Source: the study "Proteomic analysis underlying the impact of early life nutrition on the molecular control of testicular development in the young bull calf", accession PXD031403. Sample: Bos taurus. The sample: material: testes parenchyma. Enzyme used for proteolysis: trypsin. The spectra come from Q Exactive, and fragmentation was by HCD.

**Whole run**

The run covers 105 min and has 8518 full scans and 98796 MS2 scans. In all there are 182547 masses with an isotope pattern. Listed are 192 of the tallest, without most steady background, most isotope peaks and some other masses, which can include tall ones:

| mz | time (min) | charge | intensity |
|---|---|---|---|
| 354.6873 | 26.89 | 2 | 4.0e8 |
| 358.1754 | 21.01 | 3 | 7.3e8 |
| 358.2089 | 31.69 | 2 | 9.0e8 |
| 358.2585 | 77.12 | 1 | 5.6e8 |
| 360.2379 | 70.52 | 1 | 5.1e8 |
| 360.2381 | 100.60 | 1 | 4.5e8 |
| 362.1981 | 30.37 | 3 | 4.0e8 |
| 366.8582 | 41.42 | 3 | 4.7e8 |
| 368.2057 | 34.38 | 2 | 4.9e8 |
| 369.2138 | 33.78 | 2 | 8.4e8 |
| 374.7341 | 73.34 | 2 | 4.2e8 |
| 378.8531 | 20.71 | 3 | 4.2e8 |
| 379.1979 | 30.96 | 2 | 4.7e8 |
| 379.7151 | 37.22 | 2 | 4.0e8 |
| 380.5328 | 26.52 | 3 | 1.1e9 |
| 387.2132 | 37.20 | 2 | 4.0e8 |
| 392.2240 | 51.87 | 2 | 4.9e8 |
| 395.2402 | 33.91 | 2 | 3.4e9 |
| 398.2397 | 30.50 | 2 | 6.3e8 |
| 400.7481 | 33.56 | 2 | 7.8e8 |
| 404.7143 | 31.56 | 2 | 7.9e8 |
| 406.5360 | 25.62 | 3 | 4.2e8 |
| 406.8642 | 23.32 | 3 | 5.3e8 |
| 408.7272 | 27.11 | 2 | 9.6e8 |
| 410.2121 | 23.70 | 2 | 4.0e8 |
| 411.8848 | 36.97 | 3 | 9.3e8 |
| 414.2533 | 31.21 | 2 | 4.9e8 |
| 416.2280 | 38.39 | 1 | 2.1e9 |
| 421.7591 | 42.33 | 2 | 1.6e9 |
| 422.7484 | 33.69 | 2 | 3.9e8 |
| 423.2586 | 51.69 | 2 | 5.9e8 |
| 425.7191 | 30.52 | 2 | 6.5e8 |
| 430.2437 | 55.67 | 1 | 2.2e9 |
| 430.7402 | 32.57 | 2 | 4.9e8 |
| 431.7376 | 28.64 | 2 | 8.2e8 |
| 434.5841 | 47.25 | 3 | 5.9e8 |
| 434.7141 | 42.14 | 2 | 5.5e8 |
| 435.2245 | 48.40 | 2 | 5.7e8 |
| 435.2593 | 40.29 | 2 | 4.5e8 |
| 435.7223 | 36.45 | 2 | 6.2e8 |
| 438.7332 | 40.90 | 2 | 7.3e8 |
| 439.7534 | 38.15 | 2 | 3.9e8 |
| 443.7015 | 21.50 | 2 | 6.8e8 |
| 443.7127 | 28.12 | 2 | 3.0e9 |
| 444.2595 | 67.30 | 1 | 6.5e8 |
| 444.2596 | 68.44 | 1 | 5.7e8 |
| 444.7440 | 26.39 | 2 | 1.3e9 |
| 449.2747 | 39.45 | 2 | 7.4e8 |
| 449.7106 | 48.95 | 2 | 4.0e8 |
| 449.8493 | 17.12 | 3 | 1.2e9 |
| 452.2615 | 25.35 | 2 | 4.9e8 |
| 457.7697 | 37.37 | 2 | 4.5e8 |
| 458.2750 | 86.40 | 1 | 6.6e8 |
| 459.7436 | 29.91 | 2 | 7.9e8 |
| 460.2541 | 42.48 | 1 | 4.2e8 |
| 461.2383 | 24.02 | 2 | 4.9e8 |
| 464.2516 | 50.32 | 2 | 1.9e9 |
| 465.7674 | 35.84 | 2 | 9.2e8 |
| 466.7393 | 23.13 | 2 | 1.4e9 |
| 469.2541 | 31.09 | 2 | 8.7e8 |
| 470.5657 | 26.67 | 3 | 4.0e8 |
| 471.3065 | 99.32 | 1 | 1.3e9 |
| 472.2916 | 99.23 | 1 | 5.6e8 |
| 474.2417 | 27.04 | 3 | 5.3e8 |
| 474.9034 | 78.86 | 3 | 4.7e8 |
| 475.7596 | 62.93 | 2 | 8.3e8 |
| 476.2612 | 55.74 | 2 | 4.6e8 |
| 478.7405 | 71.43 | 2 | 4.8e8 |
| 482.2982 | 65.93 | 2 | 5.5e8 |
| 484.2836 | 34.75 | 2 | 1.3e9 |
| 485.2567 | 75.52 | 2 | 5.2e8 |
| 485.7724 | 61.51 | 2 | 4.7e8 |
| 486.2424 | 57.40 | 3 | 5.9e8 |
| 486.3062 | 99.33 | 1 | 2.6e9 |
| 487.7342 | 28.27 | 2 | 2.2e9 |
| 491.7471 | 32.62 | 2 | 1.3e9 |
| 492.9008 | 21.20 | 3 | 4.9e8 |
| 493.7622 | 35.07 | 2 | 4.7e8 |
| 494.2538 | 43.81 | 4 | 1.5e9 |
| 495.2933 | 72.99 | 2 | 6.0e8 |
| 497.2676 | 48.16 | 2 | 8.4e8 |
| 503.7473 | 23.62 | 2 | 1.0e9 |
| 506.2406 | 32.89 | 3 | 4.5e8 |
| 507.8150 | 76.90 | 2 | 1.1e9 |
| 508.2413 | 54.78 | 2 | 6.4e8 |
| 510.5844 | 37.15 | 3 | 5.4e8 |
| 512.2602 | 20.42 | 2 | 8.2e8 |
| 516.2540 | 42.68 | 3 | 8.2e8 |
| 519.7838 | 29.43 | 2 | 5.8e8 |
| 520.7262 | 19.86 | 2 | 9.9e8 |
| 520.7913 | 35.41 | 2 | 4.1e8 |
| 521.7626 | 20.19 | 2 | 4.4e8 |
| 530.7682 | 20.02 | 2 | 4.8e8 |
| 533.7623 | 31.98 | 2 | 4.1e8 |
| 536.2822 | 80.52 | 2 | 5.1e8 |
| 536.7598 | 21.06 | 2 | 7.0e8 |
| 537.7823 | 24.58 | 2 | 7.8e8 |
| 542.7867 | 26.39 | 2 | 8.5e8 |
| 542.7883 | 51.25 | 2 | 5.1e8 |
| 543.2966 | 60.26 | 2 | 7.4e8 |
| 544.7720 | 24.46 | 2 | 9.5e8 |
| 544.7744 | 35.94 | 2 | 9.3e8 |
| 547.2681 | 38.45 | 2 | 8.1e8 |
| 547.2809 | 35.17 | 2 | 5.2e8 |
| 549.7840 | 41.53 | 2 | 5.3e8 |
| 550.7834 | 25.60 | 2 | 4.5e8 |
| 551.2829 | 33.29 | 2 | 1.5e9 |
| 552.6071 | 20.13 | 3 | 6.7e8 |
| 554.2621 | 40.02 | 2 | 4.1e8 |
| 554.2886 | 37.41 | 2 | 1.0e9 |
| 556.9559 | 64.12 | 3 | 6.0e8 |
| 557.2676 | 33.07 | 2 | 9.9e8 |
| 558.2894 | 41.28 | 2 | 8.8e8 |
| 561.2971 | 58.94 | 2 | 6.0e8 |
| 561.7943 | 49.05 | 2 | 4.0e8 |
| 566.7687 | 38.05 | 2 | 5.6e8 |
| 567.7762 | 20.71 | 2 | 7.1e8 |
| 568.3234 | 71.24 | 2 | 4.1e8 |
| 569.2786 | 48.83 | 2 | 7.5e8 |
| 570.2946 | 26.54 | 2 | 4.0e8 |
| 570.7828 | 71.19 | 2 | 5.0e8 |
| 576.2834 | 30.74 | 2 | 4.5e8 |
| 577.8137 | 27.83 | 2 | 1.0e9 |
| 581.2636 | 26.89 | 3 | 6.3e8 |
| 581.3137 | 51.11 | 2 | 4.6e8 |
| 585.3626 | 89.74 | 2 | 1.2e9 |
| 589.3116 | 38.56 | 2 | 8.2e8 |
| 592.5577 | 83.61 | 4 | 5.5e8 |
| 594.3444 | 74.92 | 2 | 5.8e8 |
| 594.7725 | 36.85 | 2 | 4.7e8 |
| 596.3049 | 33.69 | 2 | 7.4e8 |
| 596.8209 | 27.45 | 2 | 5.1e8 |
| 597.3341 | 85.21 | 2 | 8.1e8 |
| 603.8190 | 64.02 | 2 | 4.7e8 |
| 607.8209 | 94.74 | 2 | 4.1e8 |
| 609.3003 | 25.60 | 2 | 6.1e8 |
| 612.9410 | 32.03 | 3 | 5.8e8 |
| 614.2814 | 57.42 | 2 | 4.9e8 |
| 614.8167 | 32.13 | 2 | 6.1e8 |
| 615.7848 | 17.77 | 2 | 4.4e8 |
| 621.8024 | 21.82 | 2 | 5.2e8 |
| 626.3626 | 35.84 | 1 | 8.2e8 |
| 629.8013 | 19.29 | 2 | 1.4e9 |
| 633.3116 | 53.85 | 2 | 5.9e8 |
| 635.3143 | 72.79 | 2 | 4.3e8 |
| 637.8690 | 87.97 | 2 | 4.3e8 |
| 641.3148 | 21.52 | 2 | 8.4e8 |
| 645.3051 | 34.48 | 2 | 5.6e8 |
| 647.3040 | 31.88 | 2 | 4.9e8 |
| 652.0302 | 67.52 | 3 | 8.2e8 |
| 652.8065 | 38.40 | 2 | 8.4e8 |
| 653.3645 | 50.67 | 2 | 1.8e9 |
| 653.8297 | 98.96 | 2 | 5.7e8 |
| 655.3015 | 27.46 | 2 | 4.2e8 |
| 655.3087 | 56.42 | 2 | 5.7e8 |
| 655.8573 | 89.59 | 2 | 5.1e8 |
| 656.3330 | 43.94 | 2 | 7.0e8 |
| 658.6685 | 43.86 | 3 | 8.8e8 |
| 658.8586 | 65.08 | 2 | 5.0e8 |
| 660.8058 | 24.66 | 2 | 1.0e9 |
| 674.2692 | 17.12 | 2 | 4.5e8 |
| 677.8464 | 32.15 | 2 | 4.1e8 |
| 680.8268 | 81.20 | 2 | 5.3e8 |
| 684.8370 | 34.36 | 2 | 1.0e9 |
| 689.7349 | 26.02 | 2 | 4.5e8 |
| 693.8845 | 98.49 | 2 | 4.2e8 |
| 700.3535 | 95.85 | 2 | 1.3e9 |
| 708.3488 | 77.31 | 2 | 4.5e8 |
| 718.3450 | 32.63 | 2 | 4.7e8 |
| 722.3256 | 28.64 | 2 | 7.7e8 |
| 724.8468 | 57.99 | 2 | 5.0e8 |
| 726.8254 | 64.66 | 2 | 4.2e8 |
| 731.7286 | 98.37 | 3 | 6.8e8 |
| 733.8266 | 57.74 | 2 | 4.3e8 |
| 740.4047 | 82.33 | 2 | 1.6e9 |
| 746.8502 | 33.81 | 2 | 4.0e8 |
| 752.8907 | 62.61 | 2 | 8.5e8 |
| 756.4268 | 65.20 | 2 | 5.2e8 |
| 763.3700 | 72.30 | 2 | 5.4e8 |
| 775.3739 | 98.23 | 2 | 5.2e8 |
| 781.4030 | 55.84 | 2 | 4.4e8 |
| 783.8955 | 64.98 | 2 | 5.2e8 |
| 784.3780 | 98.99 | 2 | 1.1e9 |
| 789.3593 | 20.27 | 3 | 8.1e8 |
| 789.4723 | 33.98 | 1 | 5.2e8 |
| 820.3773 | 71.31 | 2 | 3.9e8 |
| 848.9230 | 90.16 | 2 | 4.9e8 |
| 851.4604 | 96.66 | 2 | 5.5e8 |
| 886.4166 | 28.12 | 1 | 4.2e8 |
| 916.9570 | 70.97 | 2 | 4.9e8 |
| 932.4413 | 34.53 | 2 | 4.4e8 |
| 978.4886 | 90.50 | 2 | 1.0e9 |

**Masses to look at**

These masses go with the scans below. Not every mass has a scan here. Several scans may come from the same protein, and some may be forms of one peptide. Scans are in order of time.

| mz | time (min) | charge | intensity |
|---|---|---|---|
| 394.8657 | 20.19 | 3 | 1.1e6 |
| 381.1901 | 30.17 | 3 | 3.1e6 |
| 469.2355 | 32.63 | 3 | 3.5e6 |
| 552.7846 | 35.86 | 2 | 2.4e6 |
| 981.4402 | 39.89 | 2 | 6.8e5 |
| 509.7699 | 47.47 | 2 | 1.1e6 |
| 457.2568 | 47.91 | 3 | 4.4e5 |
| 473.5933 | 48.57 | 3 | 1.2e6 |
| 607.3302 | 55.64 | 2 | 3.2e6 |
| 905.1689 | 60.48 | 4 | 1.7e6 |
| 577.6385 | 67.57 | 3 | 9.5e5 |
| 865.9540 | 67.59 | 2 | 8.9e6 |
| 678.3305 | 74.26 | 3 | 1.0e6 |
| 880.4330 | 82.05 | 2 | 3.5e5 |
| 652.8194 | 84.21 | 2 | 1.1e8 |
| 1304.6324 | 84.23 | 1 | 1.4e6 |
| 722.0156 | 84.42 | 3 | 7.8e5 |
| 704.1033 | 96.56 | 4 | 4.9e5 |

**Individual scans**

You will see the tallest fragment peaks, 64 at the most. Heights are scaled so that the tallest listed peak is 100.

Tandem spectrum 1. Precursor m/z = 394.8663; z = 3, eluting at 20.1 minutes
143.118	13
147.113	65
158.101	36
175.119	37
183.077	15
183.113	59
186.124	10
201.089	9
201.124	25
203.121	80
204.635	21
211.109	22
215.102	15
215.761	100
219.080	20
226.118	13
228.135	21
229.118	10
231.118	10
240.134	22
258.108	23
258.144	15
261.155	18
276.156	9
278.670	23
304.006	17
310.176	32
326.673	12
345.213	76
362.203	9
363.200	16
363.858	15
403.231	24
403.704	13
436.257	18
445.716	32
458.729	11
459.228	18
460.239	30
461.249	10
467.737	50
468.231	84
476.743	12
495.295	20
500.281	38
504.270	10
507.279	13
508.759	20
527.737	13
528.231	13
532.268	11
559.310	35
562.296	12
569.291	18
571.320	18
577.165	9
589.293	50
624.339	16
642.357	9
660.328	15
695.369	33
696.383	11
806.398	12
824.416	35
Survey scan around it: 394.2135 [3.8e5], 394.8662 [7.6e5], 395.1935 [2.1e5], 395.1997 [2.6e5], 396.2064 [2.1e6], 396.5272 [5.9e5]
Rank 1: MVQEAEK[+57.0215]YK
Probability correct: 75%
Protein: Heat shock cognate 71 kDa protein (HSPA8, P19120) (or a close relative), if the peptide is right
Labelled peaks: 147.113 [y1]; 310.176 [y2]; 495.295 [y3]; 624.339 [y4]; 695.369 [y5]; 824.416 [y6]; 476.743 [y7++]; 231.118 [b2]; 806.398 [y6-H2O]; 403.704 [y6-H2O++]; 467.737 [y7-H2O++]; 468.231 [y7-NH3++]; 203.121 [a2]

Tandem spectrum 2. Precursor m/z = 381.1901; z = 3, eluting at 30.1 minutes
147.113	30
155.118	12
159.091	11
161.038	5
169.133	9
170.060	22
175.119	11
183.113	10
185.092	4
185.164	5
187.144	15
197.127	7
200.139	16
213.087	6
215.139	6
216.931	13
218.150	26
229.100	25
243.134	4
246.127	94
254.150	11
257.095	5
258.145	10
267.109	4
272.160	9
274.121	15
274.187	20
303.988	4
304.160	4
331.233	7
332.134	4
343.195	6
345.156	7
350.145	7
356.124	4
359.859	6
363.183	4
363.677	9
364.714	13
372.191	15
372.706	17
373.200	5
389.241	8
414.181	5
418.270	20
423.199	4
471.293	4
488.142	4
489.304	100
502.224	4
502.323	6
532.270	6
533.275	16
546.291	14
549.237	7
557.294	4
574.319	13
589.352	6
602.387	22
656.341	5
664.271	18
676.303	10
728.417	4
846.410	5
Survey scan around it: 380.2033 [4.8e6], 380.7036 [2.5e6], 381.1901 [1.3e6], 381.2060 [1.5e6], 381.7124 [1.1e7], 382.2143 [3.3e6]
Rank 1: M[+15.9949]EHPELLEK
Probability correct: 90%
Protein: Glutathione S-transferase kappa (GSTK1, A0AAA9TW47)
Labelled peaks: 147.113 [y1]; 389.241 [y3]; 502.323 [y4]; 728.417 [y6]; 364.714 [y6++]; 258.145 [y2-H2O]; 213.087 [b2-CH4SO]; 350.145 [b3-CH4SO]; 359.859 [prec-CH4SO+++]

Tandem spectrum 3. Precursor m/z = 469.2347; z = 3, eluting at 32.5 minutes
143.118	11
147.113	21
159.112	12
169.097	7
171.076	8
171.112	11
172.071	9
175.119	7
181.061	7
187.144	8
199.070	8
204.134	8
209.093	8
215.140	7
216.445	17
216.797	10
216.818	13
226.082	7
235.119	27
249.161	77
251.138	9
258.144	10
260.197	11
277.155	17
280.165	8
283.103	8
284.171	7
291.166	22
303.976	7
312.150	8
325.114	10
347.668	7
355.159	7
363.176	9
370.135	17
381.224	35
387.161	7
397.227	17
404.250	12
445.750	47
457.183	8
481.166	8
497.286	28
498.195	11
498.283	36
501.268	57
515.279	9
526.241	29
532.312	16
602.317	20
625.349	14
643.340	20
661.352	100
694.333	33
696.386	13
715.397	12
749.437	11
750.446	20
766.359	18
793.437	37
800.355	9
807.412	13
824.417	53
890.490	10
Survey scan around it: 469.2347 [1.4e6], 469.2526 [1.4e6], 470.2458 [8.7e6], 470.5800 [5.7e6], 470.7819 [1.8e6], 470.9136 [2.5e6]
Rank 1: ESGNQPPAMLPHK
Probability correct: 99%
Protein: Glutathione S-transferase kappa (GSTK1, A0AAA9TW47)
Labelled peaks: 147.113 [y1]; 284.171 [y2]; 381.224 [y3]; 625.349 [y5]; 696.386 [y6]; 793.437 [y7]; 397.227 [y7++]; 890.490 [y8]; 445.750 [y8++]; 501.268 [y9-NH3++]; 199.070 [b2-H2O]; 370.135 [b4-H2O]; 498.195 [b5-H2O]; 387.161 [int. SGNQ]
Apparently also in the isolation window: LYEQLSGK (2+, m/z 469.25): 204.134 [y2]; 277.155 [b2]; 291.166 [y3]; 404.250 [y4]; 532.312 [y5]; 661.352 [y6]; 824.417 [y7]

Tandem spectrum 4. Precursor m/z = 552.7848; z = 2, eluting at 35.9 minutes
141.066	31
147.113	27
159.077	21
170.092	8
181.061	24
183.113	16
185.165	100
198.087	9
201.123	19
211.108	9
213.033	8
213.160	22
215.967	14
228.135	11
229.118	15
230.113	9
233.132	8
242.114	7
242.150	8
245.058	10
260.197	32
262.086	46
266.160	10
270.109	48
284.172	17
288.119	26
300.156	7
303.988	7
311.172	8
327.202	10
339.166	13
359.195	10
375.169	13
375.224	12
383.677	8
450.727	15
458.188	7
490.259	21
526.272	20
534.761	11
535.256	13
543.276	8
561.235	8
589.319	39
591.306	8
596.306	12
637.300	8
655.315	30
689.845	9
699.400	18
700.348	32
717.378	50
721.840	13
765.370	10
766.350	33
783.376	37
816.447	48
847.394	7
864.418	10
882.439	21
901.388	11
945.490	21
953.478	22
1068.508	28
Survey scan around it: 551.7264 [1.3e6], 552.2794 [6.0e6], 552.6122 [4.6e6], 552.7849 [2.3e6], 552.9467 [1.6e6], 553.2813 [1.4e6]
Rank 1: unknown
Part of the spectrum fits: LVNM[+15.9949]LDAVQENQHK (3+, m/z 552.28): 147.113 [y1]; 213.160 [b2]; 284.172 [y2]; 327.202 [b3]; 526.272 [y4]; 655.315 [y5]; 783.376 [y6]; 882.439 [y7]; 953.478 [y8]; 1068.508 [y9]

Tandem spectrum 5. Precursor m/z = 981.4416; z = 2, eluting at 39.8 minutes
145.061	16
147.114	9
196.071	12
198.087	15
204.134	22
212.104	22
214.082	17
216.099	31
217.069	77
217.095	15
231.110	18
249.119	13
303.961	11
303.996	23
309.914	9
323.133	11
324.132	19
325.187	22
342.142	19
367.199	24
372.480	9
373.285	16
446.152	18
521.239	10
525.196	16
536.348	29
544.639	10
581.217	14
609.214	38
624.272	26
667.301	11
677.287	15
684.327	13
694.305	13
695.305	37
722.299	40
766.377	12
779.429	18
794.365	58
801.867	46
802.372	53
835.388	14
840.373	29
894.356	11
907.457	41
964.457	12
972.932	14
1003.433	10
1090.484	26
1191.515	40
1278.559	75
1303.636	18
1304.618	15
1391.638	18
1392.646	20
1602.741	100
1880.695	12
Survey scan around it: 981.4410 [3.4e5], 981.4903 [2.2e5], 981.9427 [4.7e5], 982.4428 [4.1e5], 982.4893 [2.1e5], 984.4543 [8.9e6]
Rank 1: GSSQPNLSTSYSEQEYGK
Probability correct: 99%
Protein: Epsin 2 (EPN2, A0A3Q1MSK9)
Labelled peaks: 147.114 [y1]; 204.134 [y2]; 367.199 [y3]; 840.373 [y7]; 1003.433 [y8]; 1090.484 [y9]; 1191.515 [y10]; 1278.559 [y11]; 1391.638 [y12]; 1602.741 [y14]; 801.867 [y14++]; 145.061 [b2]; 684.327 [b7]; 214.082 [b3-H2O]; 342.142 [b4-H2O]; 667.301 [b7-NH3]; 972.932 [prec-NH3++]; 325.187 [int. PNL]; 802.372 [y14++ isotope]; 1392.646 [y12 isotope]

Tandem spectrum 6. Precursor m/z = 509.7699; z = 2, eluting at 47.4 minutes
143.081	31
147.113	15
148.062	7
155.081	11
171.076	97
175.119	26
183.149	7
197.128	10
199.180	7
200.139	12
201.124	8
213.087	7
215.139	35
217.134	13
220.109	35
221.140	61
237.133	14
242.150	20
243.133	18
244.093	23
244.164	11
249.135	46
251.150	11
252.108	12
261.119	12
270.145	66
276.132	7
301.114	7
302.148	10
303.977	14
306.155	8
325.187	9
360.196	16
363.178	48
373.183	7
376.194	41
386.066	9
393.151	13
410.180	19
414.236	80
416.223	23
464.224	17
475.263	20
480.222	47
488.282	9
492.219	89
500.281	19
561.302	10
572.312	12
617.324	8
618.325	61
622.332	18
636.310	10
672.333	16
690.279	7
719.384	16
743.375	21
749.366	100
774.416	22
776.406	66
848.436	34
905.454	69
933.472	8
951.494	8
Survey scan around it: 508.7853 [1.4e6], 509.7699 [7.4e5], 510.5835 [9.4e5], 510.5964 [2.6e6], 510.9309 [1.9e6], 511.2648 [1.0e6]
Rank 1: LEGPFVGSGR
Probability correct: 99%
Protein: Angiotensin-converting enzyme (ACE, P12820)
Labelled peaks: 175.119 [y1]; 376.194 [y4]; 475.263 [y5]; 622.332 [y6]; 719.384 [y7]; 360.196 [y7++]; 776.406 [y8]; 905.454 [y9]; 243.133 [b2]; 302.148 [y3-NH3]; 215.139 [a2]

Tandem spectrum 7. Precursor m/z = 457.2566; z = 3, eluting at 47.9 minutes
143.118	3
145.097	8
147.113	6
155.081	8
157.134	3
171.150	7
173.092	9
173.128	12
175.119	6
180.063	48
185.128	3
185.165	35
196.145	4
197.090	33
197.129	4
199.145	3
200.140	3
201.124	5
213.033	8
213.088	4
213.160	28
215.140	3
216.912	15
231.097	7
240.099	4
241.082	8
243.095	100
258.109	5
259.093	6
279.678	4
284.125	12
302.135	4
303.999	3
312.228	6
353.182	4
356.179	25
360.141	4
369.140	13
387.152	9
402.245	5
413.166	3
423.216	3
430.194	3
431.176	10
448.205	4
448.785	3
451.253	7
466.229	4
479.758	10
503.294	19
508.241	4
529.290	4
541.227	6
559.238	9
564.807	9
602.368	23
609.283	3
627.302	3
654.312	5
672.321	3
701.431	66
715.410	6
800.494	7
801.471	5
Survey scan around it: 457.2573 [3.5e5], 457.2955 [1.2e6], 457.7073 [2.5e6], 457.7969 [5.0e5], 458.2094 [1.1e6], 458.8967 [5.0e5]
Rank 1: QLAVIGDDINRR
Probability correct: 90%
Protein: Bcl-2 homologous antagonist/killer (BAK1, Q05KI7)
Labelled peaks: 175.119 [y1]; 279.678 [y4++]; 423.216 [y7++]; 479.758 [y8++]; 529.290 [y9++]; 564.807 [y10++]; 451.253 [prec-H2O+++]

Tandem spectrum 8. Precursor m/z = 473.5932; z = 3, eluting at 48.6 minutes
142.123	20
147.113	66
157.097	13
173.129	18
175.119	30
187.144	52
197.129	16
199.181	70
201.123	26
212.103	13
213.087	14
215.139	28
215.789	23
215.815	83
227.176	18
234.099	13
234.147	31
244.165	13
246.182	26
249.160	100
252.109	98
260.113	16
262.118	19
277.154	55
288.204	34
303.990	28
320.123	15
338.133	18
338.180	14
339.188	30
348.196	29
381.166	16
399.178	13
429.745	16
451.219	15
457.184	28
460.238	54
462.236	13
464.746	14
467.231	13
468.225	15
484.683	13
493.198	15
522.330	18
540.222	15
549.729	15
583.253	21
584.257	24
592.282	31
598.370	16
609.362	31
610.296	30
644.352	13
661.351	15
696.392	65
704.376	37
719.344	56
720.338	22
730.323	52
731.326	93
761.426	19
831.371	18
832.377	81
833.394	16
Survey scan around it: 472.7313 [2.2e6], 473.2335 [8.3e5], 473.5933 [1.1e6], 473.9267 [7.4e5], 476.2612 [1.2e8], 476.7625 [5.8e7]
Rank 1: VGTHGGTLSSYIVK
Probability correct: 90%
Protein: WD repeat-containing protein 70 (WDR70, Q32LB0)
Labelled peaks: 147.113 [y1]; 246.182 [y2]; 522.330 [y4]; 609.362 [y5]; 696.392 [y6]; 157.097 [b2]; 610.296 [b7]; 592.282 [b7-H2O]

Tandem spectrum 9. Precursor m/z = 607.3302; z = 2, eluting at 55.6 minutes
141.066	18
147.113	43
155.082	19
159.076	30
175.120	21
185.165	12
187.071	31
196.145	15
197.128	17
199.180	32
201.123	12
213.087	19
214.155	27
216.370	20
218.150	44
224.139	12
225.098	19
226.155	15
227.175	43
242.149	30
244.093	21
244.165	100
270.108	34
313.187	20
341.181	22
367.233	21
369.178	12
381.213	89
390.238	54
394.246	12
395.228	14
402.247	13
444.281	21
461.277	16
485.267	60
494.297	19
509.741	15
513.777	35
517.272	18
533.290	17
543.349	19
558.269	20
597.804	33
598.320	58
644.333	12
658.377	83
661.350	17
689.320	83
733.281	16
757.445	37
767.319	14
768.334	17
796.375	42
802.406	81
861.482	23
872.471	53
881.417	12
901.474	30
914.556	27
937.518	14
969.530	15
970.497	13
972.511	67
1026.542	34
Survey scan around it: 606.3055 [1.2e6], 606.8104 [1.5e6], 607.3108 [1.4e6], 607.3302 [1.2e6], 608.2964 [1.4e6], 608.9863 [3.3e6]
Rank 1: QLAVIGDDINR
Probability correct: 99%
Protein: Bcl-2 homologous antagonist/killer (BAK1, Q05KI7)
Labelled peaks: 175.120 [y1]; 402.247 [y3]; 517.272 [y4]; 689.320 [y6]; 802.406 [y7]; 901.474 [y8]; 972.511 [y9]; 242.149 [b2]; 313.187 [b3]; 224.139 [b2-H2O]; 394.246 [b4-H2O]; 395.228 [b4-NH3]; 214.155 [a2]; 598.320 [prec-H2O++]

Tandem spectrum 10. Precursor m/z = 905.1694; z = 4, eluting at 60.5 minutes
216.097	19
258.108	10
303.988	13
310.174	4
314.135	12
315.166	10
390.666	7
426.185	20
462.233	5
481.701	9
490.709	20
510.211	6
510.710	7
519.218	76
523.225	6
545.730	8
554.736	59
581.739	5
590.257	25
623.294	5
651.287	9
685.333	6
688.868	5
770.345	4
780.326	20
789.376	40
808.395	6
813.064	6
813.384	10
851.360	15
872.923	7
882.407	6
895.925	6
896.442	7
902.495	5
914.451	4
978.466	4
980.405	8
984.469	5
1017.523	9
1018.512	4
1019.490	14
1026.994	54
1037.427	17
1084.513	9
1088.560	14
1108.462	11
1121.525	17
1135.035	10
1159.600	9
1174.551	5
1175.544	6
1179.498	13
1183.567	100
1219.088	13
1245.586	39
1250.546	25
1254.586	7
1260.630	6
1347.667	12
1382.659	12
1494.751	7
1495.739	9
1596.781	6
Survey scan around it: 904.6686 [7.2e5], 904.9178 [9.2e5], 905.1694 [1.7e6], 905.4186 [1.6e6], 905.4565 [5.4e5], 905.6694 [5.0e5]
Rank 1: HQQEQEAEGAAAPTDPEMVTLHPEPSSTMGQVGR picked at isotope +2
Probability correct: 99%
Protein: Bcl-2 homologous antagonist/killer (BAK1, Q05KI7)
Labelled peaks: 1019.490 [y10]; 1245.586 [y12]; 623.294 [y12++]; 1382.659 [y13]; 1495.739 [y14]; 1596.781 [y15]; 978.466 [y18++]; 1026.994 [y19++]; 1084.513 [y20++]; 1135.035 [y21++]; 1183.567 [y22++]; 789.376 [y22+++]; 1219.088 [y23++]; 813.064 [y23+++]; 1254.586 [y24++]; 523.225 [b4]; 651.287 [b5]; 780.326 [b6]; 390.666 [b6++]; 851.360 [b7]; 426.185 [b7++]; 980.405 [b8]; 490.709 [b8++]; 1037.427 [b9]; 519.218 [b9++]; 1108.462 [b10]; 554.736 [b10++]; 1179.498 [b11]; 590.257 [b11++]; 1250.546 [b12]; 1174.551 [y22-H2O++]; 481.701 [b8-H2O++]; 510.211 [b9-H2O++]; 510.710 [b9-NH3++]; 545.730 [b10-H2O++]; 581.739 [b11-NH3++]; 258.108 [int. QE]; 314.135 [int. PTD]

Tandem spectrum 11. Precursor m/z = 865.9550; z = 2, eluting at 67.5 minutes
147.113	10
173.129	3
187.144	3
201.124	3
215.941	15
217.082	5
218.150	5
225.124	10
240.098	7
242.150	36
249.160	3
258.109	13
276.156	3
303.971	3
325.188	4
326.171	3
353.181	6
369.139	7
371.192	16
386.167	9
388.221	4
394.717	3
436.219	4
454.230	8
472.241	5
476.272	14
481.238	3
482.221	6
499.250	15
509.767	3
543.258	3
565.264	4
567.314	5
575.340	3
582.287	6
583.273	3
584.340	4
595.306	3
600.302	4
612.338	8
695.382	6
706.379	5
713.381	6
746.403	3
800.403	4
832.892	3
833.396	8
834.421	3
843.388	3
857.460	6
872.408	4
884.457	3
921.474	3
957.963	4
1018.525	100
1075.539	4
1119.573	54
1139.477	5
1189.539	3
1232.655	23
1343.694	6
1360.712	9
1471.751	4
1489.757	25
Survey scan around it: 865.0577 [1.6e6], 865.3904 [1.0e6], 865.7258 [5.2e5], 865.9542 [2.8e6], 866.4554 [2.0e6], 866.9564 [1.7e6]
Rank 1: IQEQLTPSQMVSLEK
Probability correct: 99%
Protein: Transcription factor A, mitochondrial (TFAM, Q0II87)
Labelled peaks: 147.113 [y1]; 276.156 [y2]; 476.272 [y4]; 575.340 [y5]; 706.379 [y6]; 921.474 [y8]; 1018.525 [y9]; 509.767 [y9++]; 1119.573 [y10]; 1232.655 [y11]; 1360.712 [y12]; 1489.757 [y13]; 242.150 [b2]; 371.192 [b3]; 499.250 [b4]; 612.338 [b5]; 713.381 [b6]; 1343.694 [y12-NH3]; 1471.751 [y13-H2O]; 800.403 [y14-H2O++]; 225.124 [b2-NH3]; 353.181 [b3-H2O]; 481.238 [b4-H2O]; 482.221 [b4-NH3]; 595.306 [b5-NH3]; 584.340 [a5]; 173.129 [int. SL-CO]; 201.124 [int. SL]; 240.098 [int. QE-H2O]; 258.109 [int. QE]; 386.167 [int. QEQ]; 472.241 [int. EQLT]; 543.258 [int. PSQMV]

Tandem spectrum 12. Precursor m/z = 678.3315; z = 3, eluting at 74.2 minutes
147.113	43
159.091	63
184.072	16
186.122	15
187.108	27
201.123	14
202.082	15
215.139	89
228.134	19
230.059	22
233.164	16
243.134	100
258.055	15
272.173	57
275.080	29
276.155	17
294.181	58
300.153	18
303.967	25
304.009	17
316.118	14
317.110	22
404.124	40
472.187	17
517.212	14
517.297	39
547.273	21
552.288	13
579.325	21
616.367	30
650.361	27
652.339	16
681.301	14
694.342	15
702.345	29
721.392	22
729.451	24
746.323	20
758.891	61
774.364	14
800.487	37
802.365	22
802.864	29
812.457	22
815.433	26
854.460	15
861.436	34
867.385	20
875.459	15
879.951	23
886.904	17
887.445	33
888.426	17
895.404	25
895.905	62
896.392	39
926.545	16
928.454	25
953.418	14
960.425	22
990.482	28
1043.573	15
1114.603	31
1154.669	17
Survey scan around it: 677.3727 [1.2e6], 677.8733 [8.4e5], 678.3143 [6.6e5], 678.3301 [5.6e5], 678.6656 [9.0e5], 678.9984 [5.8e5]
Rank 1: C[+57.0215]NEIINWLDK[+57.0215]NQTAEK
Probability correct: 70%
Protein: Heat shock cognate 71 kDa protein (HSPA8, P19120), if the peptide is right
Labelled peaks: 147.113 [y1]; 276.155 [y2]; 875.459 [y7]; 990.482 [y8]; 552.288 [y9++]; 702.345 [y11++]; 758.891 [y12++]; 815.433 [y13++]; 879.951 [y14++]; 275.080 [b2]; 404.124 [b3]; 517.212 [b4]; 928.454 [y15-NH3++]; 258.055 [b2-NH3]; 159.091 [imm. W]

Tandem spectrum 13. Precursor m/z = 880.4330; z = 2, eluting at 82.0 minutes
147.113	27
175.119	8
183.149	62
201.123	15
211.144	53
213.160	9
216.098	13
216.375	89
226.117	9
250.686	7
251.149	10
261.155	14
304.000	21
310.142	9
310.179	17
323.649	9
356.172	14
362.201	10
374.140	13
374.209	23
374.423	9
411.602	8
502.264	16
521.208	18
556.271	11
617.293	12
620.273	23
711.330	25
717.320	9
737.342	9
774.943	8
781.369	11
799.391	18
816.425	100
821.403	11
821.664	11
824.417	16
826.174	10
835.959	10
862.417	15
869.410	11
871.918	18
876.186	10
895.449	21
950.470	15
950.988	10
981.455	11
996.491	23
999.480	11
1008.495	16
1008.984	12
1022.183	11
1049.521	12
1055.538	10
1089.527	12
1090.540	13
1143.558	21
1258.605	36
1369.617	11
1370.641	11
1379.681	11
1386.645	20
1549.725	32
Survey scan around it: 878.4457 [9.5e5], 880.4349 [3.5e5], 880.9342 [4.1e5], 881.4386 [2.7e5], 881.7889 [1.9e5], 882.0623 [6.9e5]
Rank 1: PLYQDFTALSNEAYK
Probability correct: 99%
Protein: Angiotensin-converting enzyme (ACE, P12820)
Labelled peaks: 147.113 [y1]; 310.179 [y2]; 711.330 [y6]; 824.417 [y7]; 895.449 [y8]; 996.491 [y9]; 1143.558 [y10]; 1258.605 [y11]; 1386.645 [y12]; 1549.725 [y13]; 211.144 [b2]; 374.209 [b3]; 502.264 [b4]; 617.293 [b5]; 1049.521 [b9]; 1369.617 [y12-NH3]; 183.149 [a2]; 871.918 [prec-NH3++]

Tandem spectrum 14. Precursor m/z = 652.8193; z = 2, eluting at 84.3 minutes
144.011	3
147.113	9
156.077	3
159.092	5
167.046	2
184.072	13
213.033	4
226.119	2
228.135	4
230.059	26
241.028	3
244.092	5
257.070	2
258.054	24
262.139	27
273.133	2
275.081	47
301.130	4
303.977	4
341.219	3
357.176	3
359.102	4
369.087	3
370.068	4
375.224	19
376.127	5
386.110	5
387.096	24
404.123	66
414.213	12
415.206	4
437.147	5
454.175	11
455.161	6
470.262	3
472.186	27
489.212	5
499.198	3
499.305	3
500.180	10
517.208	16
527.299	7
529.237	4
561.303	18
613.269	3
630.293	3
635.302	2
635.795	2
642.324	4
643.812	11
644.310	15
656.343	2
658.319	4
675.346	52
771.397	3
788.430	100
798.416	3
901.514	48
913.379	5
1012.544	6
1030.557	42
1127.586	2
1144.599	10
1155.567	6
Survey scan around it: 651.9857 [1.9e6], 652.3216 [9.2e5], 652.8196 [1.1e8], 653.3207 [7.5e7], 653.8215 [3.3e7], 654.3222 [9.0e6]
Rank 1: C[+57.0215]NEIINWLDK
Probability correct: 99%
Protein: Heat shock cognate 71 kDa protein (HSPA8, P19120)
Labelled peaks: 147.113 [y1]; 262.139 [y2]; 375.224 [y3]; 561.303 [y4]; 675.346 [y5]; 788.430 [y6]; 901.514 [y7]; 1030.557 [y8]; 1144.599 [y9]; 275.081 [b2]; 404.123 [b3]; 517.208 [b4]; 630.293 [b5]; 658.319 [y5-NH3]; 771.397 [y6-NH3]; 1012.544 [y8-H2O]; 257.070 [b2-H2O]; 258.054 [b2-NH3]; 386.110 [b3-H2O]; 387.096 [b3-NH3]; 499.198 [b4-H2O]; 500.180 [b4-NH3]; 613.269 [b5-NH3]; 913.379 [b7-NH3]; 376.127 [a3]; 489.212 [a4]; 643.812 [prec-H2O++]; 644.310 [prec-NH3++]; 228.135 [int. IN]; 244.092 [int. NE]; 273.133 [int. NW-CO]; 301.130 [int. NW]; 341.219 [int. IIN]; 357.176 [int. NEI]; 414.213 [int. INW]; 470.262 [int. NEII]; 527.299 [int. IINW]; 529.237 [int. NWLD]; 159.092 [imm. W]

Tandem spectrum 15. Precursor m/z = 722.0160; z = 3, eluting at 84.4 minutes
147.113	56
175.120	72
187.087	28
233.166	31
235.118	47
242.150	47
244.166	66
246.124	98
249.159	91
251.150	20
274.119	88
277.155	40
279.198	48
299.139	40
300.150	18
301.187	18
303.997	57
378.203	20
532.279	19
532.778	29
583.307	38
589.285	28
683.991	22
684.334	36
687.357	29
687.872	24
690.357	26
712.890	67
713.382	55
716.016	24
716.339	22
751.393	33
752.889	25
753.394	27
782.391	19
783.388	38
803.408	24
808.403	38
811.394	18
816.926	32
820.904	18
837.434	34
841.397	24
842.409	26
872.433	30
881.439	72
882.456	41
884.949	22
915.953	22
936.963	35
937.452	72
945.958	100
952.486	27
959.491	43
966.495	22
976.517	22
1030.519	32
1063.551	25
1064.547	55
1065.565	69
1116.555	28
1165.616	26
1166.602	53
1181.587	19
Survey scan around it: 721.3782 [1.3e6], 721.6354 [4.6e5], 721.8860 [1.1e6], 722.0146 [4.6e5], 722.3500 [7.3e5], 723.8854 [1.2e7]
Rank 1: SWEEQMMEVGREDLIRR
Probability correct: 90%
Protein: Transcription factor A, mitochondrial (TFAM, Q0II87)
Labelled peaks: 175.120 [y1]; 279.198 [y4++]; 687.357 [y11++]; 752.889 [y12++]; 816.926 [y13++]; 881.439 [y14++]; 945.958 [y15++]; 274.119 [b2]; 808.403 [y13-NH3++]; 872.433 [y14-H2O++]; 936.963 [y15-H2O++]; 937.452 [y15-NH3++]; 246.124 [a2]; 716.016 [prec-H2O+++]; 716.339 [prec-NH3+++]; 753.394 [y12++ isotope]

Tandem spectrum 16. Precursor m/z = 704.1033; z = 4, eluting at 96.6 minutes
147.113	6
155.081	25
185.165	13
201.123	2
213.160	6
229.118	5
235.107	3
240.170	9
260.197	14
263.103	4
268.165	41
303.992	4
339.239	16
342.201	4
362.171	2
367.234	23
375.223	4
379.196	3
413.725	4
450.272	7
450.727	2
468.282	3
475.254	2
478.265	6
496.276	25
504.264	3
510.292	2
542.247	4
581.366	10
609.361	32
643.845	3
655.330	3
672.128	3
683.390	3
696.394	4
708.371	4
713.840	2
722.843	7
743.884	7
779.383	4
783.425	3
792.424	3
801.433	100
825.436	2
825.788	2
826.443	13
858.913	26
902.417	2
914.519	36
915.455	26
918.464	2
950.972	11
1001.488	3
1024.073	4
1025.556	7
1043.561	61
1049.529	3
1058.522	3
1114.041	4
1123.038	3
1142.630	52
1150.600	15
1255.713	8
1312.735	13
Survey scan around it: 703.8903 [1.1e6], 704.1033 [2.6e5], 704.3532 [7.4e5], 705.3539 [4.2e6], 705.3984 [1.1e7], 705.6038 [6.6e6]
Rank 1: EHGSHPQQTTLLDLMDALPSAGPAAQK
Probability correct: 60%
Protein: Epsin 2 (EPN2, A0A3Q1MSK9), if the peptide is right
Labelled peaks: 147.113 [y1]; 826.443 [y9]; 413.725 [y9++]; 722.843 [b13++]; 779.383 [b14++]; 902.417 [b16++]; 713.840 [b13-H2O++]

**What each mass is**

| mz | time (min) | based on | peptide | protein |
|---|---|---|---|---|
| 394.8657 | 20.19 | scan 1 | MVQEAEK[+57.0215]YK (uncertain) | HSPA8 (or a close relative), if the peptide is right |
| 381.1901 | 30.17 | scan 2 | M[+15.9949]EHPELLEK | GSTK1 |
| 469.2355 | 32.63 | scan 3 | ESGNQPPAMLPHK | GSTK1 |
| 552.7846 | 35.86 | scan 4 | not assigned | - |
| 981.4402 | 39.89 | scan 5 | GSSQPNLSTSYSEQEYGK | EPN2 |
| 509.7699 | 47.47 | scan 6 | LEGPFVGSGR | ACE |
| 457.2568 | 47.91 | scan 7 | QLAVIGDDINRR | BAK1 |
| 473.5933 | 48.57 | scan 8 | VGTHGGTLSSYIVK | WDR70 |
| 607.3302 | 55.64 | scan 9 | QLAVIGDDINR | BAK1 |
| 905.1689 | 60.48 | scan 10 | HQQEQEAEGAAAPTDPEMVTLHPEPSSTMGQVGR picked at isotope +2 | BAK1 |
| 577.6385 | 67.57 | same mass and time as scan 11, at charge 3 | IQEQLTPSQMVSLEK | TFAM |
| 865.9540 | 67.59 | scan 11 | IQEQLTPSQMVSLEK | TFAM |
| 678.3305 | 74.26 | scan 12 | C[+57.0215]NEIINWLDK[+57.0215]NQTAEK (uncertain) | HSPA8, if the peptide is right |
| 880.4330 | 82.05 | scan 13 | PLYQDFTALSNEAYK | ACE |
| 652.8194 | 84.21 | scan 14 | C[+57.0215]NEIINWLDK | HSPA8 |
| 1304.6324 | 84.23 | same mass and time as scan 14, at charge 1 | C[+57.0215]NEIINWLDK | HSPA8 |
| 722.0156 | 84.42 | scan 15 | SWEEQMMEVGREDLIRR | TFAM |
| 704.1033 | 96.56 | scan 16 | EHGSHPQQTTLLDLMDALPSAGPAAQK (uncertain) | EPN2, if the peptide is right |

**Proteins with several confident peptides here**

- Scans 2 and 3: 2 peptides of Glutathione S-transferase kappa (GSTK1, A0AAA9TW47). These scans cover residues 50-62 and 108-116 of its 226 residues.
- Scans 6 and 13: 2 peptides of Angiotensin-converting enzyme (ACE, P12820). These scans cover residues 202-216 and 1233-1242 of its 1306 residues.
- Scans 7, 9 and 10: 3 peptides of Bcl-2 homologous antagonist/killer (BAK1, Q05KI7). These scans cover residues 43-88 of its 211 residues.
- Scans 11 and 15: 2 peptides of Transcription factor A, mitochondrial (TFAM, Q0II87). These scans cover residues 117-131 and 217-233 of its 246 residues.